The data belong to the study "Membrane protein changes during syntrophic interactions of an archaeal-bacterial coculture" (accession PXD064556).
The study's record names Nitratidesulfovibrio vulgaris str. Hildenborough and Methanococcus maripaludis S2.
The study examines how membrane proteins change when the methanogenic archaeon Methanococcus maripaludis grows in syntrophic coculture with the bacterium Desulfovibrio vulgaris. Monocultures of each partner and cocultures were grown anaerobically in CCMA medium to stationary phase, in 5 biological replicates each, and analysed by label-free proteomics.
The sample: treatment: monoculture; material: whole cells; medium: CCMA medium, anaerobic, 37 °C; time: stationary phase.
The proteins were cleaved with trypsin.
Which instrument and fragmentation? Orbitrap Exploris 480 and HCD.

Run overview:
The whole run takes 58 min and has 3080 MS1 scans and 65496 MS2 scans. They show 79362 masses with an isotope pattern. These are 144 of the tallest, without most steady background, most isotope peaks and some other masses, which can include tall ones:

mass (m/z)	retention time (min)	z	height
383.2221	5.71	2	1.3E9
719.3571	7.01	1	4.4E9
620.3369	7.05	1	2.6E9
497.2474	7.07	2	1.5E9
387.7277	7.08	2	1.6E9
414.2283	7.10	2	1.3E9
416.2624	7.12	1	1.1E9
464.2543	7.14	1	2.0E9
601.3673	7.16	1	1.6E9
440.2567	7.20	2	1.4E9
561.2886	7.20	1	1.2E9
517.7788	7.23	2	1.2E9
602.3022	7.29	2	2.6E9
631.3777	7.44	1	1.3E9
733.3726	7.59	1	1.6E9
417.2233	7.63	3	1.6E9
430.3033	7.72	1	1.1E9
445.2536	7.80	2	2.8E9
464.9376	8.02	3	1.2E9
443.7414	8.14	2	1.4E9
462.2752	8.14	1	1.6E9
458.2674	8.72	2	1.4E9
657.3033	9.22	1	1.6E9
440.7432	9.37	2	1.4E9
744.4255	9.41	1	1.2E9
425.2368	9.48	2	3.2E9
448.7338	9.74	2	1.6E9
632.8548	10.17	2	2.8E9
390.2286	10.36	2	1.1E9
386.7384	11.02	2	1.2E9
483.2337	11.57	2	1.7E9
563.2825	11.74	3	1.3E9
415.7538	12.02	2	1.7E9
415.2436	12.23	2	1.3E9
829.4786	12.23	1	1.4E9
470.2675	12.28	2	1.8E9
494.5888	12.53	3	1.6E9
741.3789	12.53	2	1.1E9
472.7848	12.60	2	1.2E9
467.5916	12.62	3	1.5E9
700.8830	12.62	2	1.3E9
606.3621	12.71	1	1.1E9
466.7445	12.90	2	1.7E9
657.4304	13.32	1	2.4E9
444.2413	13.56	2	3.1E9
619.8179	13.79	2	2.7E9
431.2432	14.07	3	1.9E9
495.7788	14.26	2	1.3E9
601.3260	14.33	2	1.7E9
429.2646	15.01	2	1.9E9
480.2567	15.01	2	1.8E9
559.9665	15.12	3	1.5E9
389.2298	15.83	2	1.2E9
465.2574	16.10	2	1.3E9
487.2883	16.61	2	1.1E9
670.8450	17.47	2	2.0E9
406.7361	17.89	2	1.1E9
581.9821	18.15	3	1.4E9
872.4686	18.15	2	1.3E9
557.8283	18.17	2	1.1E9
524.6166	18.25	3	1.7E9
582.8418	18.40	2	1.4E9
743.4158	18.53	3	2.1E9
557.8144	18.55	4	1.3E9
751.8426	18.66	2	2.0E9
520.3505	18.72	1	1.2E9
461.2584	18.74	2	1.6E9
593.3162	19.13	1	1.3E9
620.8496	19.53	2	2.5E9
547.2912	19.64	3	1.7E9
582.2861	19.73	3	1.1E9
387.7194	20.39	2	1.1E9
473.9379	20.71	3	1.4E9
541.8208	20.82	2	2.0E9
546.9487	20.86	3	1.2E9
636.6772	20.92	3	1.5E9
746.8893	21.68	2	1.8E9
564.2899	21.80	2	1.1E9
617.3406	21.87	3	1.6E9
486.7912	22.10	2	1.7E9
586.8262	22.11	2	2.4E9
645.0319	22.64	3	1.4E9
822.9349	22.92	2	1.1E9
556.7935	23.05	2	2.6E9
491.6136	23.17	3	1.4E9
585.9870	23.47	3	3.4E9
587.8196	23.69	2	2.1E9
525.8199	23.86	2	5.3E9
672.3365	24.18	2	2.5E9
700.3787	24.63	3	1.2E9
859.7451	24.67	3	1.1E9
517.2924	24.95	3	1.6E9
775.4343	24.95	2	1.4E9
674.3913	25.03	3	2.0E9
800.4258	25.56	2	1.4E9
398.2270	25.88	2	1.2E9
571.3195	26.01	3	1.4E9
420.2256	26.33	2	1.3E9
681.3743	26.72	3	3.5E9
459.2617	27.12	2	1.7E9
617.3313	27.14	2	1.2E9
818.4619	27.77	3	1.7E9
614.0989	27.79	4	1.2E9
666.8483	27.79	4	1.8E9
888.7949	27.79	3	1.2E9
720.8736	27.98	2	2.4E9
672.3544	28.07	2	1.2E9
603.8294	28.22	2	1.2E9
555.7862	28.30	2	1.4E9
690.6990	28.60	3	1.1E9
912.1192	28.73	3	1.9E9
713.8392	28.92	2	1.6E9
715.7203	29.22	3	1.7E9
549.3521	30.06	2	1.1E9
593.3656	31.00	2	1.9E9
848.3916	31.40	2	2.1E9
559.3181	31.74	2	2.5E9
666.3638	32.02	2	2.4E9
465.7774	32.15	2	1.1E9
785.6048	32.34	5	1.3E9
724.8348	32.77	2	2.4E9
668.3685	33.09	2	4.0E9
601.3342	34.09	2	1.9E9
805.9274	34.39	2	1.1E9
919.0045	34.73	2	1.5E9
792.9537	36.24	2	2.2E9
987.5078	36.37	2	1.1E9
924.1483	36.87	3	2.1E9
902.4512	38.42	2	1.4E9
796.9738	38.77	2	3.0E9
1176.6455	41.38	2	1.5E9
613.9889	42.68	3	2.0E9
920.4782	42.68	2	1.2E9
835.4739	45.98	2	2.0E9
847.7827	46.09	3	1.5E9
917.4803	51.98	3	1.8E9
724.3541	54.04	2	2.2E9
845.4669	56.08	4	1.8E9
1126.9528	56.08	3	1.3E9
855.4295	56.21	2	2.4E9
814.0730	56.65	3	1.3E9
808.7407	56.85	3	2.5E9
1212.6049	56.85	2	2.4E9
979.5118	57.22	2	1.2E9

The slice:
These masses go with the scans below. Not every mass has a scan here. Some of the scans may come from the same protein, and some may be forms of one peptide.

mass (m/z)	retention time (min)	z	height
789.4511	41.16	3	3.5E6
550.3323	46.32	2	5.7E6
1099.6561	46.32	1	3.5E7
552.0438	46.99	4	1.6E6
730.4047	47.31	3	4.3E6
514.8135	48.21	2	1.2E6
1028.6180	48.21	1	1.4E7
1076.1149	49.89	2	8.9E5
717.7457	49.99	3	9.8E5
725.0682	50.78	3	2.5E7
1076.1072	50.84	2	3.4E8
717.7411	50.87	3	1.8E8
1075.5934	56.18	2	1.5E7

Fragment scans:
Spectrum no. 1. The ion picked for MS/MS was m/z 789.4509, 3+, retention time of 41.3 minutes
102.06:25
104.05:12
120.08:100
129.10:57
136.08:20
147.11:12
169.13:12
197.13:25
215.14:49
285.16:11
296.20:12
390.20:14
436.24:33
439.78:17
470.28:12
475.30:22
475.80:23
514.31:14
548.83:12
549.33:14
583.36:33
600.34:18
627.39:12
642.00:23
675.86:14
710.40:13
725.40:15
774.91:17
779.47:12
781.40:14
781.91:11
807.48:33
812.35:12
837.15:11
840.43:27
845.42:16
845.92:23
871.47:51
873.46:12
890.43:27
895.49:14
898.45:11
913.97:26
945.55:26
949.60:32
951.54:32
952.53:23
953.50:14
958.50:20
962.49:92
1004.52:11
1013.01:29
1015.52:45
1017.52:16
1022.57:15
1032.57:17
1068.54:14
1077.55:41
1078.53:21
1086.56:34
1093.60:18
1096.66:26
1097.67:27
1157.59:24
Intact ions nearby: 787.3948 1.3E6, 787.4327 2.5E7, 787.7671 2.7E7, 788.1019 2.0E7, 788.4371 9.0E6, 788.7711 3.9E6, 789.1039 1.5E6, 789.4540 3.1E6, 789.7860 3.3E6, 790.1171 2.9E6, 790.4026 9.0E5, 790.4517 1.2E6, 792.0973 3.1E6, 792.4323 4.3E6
Top hit: AKQAAIPVVAFIAAGSPPM(ox)ILER
Probability correct: 0.99
Alternative assignments: none in contention
Fragment assignments: imm E at 102.06 | imm M at 104.05 | imm F at 120.08 | int. PVV at 296.20 | y7++ at 436.24 | b9++ at 439.78 | b5+ at 470.28 | b10++ at 475.30 | b10++ isotope at 475.80 | int. PVVAF at 514.31 | b11++ at 548.83 | b11++ isotope at 549.33 | b6+ at 583.36 | int. PVVAFI at 627.39 | b8+ at 779.47 | y7-CH4SO+ at 807.48 | y7+ at 871.47 | b10+ at 949.60 | y8+ at 958.50 | y9+ at 1015.52 | y10-CH4SO+ at 1022.57 | y10-H2O+ at 1068.54 | y10+ at 1086.56 | y11-CH4SO+ at 1093.60 | b11+ at 1096.66 | b11+ isotope at 1097.67 | y11+ at 1157.59

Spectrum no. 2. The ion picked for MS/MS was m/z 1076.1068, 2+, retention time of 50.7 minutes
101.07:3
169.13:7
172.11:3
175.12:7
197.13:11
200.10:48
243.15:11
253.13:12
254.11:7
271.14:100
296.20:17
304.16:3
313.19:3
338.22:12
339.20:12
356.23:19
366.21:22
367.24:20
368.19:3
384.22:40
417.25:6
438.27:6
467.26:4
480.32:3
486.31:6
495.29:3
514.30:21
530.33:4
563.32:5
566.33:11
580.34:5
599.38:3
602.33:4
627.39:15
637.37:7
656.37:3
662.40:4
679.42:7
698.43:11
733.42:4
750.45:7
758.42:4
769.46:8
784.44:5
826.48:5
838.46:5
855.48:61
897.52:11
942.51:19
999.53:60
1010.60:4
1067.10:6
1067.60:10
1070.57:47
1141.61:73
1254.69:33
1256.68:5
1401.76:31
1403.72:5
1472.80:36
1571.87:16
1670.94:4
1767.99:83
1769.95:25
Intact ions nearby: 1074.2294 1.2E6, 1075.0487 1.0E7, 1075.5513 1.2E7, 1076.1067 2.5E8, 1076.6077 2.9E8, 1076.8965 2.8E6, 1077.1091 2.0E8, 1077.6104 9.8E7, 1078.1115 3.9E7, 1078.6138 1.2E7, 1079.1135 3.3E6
Top hit: QAAIPVVAFIAAGSPPMILER
Probability correct: 0.98
Alternative assignments: none in contention
Fragment assignments: a1+ at 101.07 | int. PV-CO at 169.13 | a2+ at 172.11 | y1+ at 175.12 | int. PV at 197.13 | b2+ at 200.10 | a3+ at 243.15 | b3-H2O+ at 253.13 | b3-NH3+ at 254.11 | b3+ at 271.14 | int. PVV at 296.20 | y2+ at 304.16 | int. IAAG at 313.19 | a4+ at 356.23 | b4-H2O+ at 366.21 | b4+ at 384.22 | y3+ at 417.25 | int. PVVAF at 514.30 | y4+ at 530.33 | b6-NH3+ at 563.32 | b6+ at 580.34 | int. PVVAFI at 627.39 | b7+ at 679.42 | b8-NH3+ at 733.42 | b8+ at 750.45 | y6+ at 758.42 | y7-NH3+ at 838.46 | y7+ at 855.48 | b9+ at 897.52 | y8+ at 942.51 | y9+ at 999.53 | b10+ at 1010.60 | p-H2O++ at 1067.10 | p-NH3++ at 1067.60 | y10+ at 1070.57 | y11+ at 1141.61 | y12+ at 1254.69 | y13+ at 1401.76 | y14+ at 1472.80 | y15+ at 1571.87 | y16+ at 1670.94 | y17+ at 1767.99

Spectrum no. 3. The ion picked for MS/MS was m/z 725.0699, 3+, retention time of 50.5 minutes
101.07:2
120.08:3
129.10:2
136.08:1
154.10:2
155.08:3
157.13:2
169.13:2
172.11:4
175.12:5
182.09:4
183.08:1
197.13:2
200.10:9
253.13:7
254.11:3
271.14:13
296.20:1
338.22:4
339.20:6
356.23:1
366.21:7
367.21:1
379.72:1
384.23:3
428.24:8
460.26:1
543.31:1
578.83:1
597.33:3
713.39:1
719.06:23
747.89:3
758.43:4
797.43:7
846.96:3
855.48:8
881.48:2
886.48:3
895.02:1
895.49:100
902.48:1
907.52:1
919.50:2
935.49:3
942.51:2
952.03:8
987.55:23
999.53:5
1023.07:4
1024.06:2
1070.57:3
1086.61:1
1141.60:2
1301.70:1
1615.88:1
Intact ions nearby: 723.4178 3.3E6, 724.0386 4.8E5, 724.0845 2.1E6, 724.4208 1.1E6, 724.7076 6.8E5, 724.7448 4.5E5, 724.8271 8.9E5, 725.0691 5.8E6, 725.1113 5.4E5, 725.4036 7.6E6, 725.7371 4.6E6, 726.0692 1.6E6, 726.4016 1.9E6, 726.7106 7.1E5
Top hit: no confident match

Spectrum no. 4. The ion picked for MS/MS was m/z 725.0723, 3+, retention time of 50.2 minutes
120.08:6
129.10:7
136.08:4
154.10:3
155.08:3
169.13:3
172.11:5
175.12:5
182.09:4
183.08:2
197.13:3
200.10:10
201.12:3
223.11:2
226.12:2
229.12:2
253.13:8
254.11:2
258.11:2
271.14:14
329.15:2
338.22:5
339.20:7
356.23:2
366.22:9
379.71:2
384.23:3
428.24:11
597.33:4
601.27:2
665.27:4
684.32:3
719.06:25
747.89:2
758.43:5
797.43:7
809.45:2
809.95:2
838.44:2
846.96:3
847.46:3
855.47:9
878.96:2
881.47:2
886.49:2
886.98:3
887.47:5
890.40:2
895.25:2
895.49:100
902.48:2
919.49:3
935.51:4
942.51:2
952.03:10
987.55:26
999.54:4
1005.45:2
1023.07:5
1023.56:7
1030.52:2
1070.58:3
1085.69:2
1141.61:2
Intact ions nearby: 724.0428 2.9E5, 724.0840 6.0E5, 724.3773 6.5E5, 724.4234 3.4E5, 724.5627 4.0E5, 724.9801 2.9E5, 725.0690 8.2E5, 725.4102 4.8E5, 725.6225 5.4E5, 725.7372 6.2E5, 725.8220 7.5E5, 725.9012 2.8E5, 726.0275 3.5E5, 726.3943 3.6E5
Top hit: unknown

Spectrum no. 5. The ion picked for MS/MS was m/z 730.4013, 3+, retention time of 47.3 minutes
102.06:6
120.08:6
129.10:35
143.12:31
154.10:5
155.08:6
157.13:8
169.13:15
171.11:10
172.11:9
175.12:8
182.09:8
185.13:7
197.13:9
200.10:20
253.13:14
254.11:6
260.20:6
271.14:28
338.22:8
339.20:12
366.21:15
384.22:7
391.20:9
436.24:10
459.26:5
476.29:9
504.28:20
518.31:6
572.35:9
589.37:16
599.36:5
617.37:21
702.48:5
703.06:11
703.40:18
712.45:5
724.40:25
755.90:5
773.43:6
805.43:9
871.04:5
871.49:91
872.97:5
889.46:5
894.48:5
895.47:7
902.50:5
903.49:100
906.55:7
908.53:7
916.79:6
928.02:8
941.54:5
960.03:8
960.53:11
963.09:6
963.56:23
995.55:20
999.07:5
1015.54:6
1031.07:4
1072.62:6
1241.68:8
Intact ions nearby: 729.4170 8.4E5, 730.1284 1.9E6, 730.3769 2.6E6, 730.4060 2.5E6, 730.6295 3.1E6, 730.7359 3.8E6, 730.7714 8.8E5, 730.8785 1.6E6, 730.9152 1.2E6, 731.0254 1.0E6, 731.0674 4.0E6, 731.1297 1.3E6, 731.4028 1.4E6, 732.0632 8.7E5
Top hit: unassigned

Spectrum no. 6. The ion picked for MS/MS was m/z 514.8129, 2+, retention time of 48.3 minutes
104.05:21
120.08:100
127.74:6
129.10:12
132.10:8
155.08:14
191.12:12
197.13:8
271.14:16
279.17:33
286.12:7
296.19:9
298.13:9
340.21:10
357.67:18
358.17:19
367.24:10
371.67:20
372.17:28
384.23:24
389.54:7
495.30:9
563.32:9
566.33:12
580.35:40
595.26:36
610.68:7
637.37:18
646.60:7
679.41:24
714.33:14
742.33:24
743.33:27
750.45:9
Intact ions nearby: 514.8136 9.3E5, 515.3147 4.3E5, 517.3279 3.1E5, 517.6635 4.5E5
Compared with scan 2, this peptide measures about 1122.59 Da lighter. Shared peaks include scan 2's b3+, b4+, b6+, b7+ and b8+. Moved by the same mass: that scan's y12+ to 132.10 (y1+ here), y13+ to 279.17 (y2+ here).
Top hit: QAAIPVVAFI
Probability correct: 0.99
Alternative assignments: none in contention
Fragment assignments: imm F at 120.08 | y1+ at 132.10 | int. PV at 197.13 | b3+ at 271.14 | y2+ at 279.17 | int. PVVA at 367.24 | b4+ at 384.23 | b6-NH3+ at 563.32 | b6+ at 580.35 | b7+ at 679.41 | b8+ at 750.45

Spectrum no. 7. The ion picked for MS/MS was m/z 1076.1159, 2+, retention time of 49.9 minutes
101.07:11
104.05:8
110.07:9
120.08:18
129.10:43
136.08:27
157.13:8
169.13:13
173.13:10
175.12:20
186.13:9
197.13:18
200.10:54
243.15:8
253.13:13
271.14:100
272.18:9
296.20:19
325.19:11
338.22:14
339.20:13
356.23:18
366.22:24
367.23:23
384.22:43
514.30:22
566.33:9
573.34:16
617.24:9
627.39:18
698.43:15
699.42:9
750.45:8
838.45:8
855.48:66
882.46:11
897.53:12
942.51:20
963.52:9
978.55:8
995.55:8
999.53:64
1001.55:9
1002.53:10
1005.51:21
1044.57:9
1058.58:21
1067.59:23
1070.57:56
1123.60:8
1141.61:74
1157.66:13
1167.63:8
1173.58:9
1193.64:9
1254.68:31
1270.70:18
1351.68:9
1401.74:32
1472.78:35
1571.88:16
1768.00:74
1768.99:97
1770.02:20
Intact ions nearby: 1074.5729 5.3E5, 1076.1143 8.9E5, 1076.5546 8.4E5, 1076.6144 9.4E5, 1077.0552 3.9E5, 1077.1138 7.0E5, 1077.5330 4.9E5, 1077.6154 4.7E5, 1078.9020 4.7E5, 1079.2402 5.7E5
Same precursor as scan 2. Recurring here: scan 2's y9+, y10+, y11+, y12+, y13+, y14+, y15+ and y17+.
Top hit: QAAIPVVAFIAAGSPPMILER
Probability correct: 0.85
Alternative assignments: anything else (0.15)
Fragment assignments: a1+ at 101.07 | imm M at 104.05 | imm F at 120.08 | int. PV-CO at 169.13 | y1+ at 175.12 | int. PV at 197.13 | b2+ at 200.10 | a3+ at 243.15 | b3-H2O+ at 253.13 | b3+ at 271.14 | int. PVV at 296.20 | a4+ at 356.23 | b4-H2O+ at 366.22 | int. PVVA at 367.23 | b4+ at 384.22 | int. PVVAF at 514.30 | int. PVVAFI at 627.39 | b8+ at 750.45 | y7-NH3+ at 838.45 | y7+ at 855.48 | b9+ at 897.53 | y8+ at 942.51 | y9+ at 999.53 | p-NH3++ at 1067.59 | y10+ at 1070.57 | y11-H2O+ at 1123.60 | y11+ at 1141.61 | y12+ at 1254.68 | y13+ at 1401.74 | y14+ at 1472.78 | y15+ at 1571.88 | y17+ at 1768.00

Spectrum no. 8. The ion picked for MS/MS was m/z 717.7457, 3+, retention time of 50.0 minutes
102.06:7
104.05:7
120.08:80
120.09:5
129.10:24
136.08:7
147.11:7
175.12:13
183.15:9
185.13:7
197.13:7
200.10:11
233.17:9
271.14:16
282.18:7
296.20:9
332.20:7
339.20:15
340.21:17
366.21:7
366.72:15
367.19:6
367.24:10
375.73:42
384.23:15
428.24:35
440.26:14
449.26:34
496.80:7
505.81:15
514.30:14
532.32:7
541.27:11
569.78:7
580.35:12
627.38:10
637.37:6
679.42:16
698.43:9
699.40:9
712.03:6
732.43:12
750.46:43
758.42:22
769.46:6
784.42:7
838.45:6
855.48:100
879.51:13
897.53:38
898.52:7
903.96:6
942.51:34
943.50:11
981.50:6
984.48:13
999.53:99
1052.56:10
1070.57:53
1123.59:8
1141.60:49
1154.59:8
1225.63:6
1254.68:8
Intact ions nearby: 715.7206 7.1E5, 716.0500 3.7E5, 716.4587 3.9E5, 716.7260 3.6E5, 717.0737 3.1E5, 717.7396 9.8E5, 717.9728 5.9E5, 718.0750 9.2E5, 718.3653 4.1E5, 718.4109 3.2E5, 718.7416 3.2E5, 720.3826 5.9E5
Same neutral mass as scan 7, at another charge and at about the same time. Recurring here: scan 7's b9+, y1+, y7+, y8+, y9+, y10+, y11+ and y12+.
Top hit: QAAIPVVAFIAAGSPPMILER
Probability correct: 0.90
Alternative assignments: none in contention
Fragment assignments: imm E at 102.06 | imm M at 104.05 | imm F at 120.08 | y1+ at 175.12 | int. AI at 185.13 | int. PV at 197.13 | b2+ at 200.10 | b3+ at 271.14 | int. AIP at 282.18 | int. PVV at 296.20 | int. AFI at 332.20 | b4-H2O+ at 366.21 | int. PVVA at 367.24 | b4+ at 384.23 | y7++ at 428.24 | int. PVVAF at 514.30 | b6+ at 580.35 | int. PVVAFI at 627.38 | b7+ at 679.42 | b8+ at 750.46 | y6+ at 758.42 | y7-NH3+ at 838.45 | y7+ at 855.48 | b9-H2O+ at 879.51 | b9+ at 897.53 | y8+ at 942.51 | y9+ at 999.53 | y10-H2O+ at 1052.56 | y10+ at 1070.57 | y11-H2O+ at 1123.59 | y11+ at 1141.60 | y12+ at 1254.68

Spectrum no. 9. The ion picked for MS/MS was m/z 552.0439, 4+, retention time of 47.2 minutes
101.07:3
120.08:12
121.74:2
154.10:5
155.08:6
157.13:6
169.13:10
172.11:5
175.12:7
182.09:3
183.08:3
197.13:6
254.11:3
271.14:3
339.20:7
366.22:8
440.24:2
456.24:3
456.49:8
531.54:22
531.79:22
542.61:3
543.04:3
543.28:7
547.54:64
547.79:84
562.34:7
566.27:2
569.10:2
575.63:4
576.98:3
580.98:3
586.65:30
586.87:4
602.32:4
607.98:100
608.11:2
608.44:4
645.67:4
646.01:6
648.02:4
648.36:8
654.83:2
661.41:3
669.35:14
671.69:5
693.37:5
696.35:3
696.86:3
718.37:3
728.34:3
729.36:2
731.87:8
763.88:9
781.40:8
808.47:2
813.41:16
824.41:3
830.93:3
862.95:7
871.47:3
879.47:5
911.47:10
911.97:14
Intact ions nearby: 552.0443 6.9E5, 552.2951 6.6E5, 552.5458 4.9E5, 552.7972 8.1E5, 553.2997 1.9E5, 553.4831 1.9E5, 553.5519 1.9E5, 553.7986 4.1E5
Top hit: QAAIPVVAFIAAGSPPM(ox)ILER and a calcium ion in place of two protons (+37.947 Da), position not fixed by the fragments
Probability correct: 0.35
Alternative assignments: anything else (0.65)
Fragment assignments: a1+ at 101.07 | imm F at 120.08 | a2+ at 172.11 | y1+ at 175.12 | b2-H2O+ at 182.09 | b2-NH3+ at 183.08 | b3-NH3+ at 254.11 | b3+ at 271.14 | b4-H2O+ at 366.22 | p-H2O++++ at 547.54 | p-NH3++++ at 547.79 | b6-H2O+ at 562.34 | y12++ at 654.83 | b7-H2O+ at 661.41 | y13++ at 728.34 | y14-CH4SO++ at 731.87 | y14++ at 763.88 | y15-CH4SO++ at 781.40 | y15++ at 813.41 | y16++ at 862.95 | y17-CH4SO++ at 879.47 | y17++ at 911.47 | y17++ isotope at 911.97

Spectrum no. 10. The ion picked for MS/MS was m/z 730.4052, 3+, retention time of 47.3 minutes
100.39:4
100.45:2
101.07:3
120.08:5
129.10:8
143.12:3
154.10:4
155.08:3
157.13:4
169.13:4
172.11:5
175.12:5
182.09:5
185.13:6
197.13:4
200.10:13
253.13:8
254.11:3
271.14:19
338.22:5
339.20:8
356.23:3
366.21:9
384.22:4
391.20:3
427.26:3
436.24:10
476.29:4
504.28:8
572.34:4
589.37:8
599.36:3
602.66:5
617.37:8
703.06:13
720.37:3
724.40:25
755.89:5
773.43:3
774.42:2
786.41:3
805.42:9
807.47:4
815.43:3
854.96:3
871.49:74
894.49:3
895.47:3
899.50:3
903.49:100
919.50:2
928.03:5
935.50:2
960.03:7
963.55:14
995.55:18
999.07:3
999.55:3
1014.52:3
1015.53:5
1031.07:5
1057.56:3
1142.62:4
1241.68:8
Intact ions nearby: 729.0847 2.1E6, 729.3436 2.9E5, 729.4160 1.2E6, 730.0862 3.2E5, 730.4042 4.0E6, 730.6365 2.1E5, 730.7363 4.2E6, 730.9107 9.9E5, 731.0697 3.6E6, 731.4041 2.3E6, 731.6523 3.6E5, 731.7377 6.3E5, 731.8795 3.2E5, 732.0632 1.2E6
Top hit: no reliable match

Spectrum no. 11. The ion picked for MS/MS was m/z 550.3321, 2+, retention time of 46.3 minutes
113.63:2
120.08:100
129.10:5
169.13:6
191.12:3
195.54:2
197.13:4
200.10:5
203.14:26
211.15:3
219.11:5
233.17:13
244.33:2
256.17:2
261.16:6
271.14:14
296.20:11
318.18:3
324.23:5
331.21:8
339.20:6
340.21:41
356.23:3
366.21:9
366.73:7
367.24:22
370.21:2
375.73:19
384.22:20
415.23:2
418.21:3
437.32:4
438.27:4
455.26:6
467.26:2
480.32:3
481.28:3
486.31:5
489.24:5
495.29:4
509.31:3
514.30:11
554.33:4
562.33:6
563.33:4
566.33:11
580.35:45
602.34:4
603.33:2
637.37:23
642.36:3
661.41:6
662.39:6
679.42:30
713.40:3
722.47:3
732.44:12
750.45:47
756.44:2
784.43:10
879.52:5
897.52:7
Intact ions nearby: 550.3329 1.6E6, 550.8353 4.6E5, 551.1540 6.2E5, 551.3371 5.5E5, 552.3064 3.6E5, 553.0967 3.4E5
Against scan 6, the neutral mass is about 71.04 Da heavier. The peaks in common include scan 6's b3+, b4+, b6+, b7+ and b8+. Moved by the same mass: scan 6's y1+ to 203.14 (y2+ here).
Top hit: QAAIPVVAFIA
Probability correct: 0.99
Alternative assignments: none in contention
Fragment assignments: imm F at 120.08 | int. PV-CO at 169.13 | int. AF-CO at 191.12 | int. PV at 197.13 | b2+ at 200.10 | y2+ at 203.14 | int. IP at 211.15 | int. AF at 219.11 | int. FI-CO at 233.17 | int. AAI at 256.17 | int. FI at 261.16 | b3+ at 271.14 | int. PVV at 296.20 | int. VAF at 318.18 | a4+ at 356.23 | b4-H2O+ at 366.21 | b4+ at 384.22 | b5+ at 481.28 | int. PVVAF at 514.30 | b6-H2O+ at 562.33 | b6-NH3+ at 563.33 | b6+ at 580.35 | b7-H2O+ at 661.41 | b7-NH3+ at 662.39 | b7+ at 679.42 | b8-H2O+ at 732.44 | b8+ at 750.45 | b9-H2O+ at 879.52 | b9+ at 897.52

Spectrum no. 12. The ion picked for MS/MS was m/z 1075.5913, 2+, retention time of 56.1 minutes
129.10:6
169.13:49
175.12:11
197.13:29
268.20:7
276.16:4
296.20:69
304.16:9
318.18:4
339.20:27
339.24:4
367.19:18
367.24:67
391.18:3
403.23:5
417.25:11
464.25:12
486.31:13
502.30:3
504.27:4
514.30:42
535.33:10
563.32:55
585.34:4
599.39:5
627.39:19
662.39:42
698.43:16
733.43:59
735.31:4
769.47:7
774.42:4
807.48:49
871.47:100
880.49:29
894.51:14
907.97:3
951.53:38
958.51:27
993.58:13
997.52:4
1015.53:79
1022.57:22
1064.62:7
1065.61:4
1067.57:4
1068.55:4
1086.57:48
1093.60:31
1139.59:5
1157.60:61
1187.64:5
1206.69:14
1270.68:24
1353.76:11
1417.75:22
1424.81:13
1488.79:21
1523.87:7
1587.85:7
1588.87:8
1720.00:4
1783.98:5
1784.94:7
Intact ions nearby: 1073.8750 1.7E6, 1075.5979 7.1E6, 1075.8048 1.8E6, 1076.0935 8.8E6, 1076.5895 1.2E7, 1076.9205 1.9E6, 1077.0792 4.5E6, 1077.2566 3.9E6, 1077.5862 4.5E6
Relative to scan 2, this peptide measures about 1.03 Da lighter. The peaks in common include scan 2's y1+, y2+ and y3+.
Top hit: (pyro)-QAAIPVVAFIAAGSPPM(ox)ILER
Probability correct: 0.99
Alternative assignments: none in contention
Fragment assignments: int. PV-CO at 169.13 | y1+ at 175.12 | int. PV at 197.13 | int. PVV at 296.20 | y2+ at 304.16 | int. VAF at 318.18 | int. AFIA at 403.23 | y3+ at 417.25 | b5+ at 464.25 | int. PVVAF at 514.30 | a6+ at 535.33 | b6+ at 563.32 | int. PVVAFI at 627.39 | b7+ at 662.39 | b8+ at 733.43 | y6+ at 774.42 | y7-CH4SO+ at 807.48 | y7+ at 871.47 | b9+ at 880.49 | y8-CH4SO+ at 894.51 | y9-CH4SO+ at 951.53 | y8+ at 958.51 | b10+ at 993.58 | y9-H2O+ at 997.52 | y9+ at 1015.53 | y10-CH4SO+ at 1022.57 | b11+ at 1064.62 | y10-H2O+ at 1068.55 | y10+ at 1086.57 | y11-CH4SO+ at 1093.60 | y11-H2O+ at 1139.59 | y11+ at 1157.60 | y12-CH4SO+ at 1206.69 | y12+ at 1270.68 | y13-CH4SO+ at 1353.76 | y13+ at 1417.75 | y14+ at 1488.79 | y15-CH4SO+ at 1523.87 | y15+ at 1587.85 | y17+ at 1783.98

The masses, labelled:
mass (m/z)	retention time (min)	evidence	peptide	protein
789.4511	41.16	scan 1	AKQAAIPVVAFIAAGSPPM(ox)ILER	mer
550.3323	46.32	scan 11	QAAIPVVAFIA	mer
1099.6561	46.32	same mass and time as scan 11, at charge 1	QAAIPVVAFIA	mer
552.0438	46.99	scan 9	QAAIPVVAFIAAGSPPM(ox)ILER + a calcium ion in place of two protons (+37.947 Da) (site open) (only a guess)	mer, if the peptide is right
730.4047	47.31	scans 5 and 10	unknown	-
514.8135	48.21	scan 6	QAAIPVVAFI	mer
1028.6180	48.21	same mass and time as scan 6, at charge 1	QAAIPVVAFI	mer
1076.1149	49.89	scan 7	QAAIPVVAFIAAGSPPMILER	mer
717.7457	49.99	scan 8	QAAIPVVAFIAAGSPPMILER	mer
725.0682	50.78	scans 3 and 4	unknown	-
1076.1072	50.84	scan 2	QAAIPVVAFIAAGSPPMILER	mer
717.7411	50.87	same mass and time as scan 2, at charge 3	QAAIPVVAFIAAGSPPMILER	mer
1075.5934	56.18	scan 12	(pyro)-QAAIPVVAFIAAGSPPM(ox)ILER	mer

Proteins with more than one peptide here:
- Scans 1, 2, 6, 7, 8, 11 and 12: 4 peptides of 5,10-methylenetetrahydromethanopterin reductase (mer, Q6M159). These scans cover residues 214-236 of its 320 residues. Scan 9 may belong here too.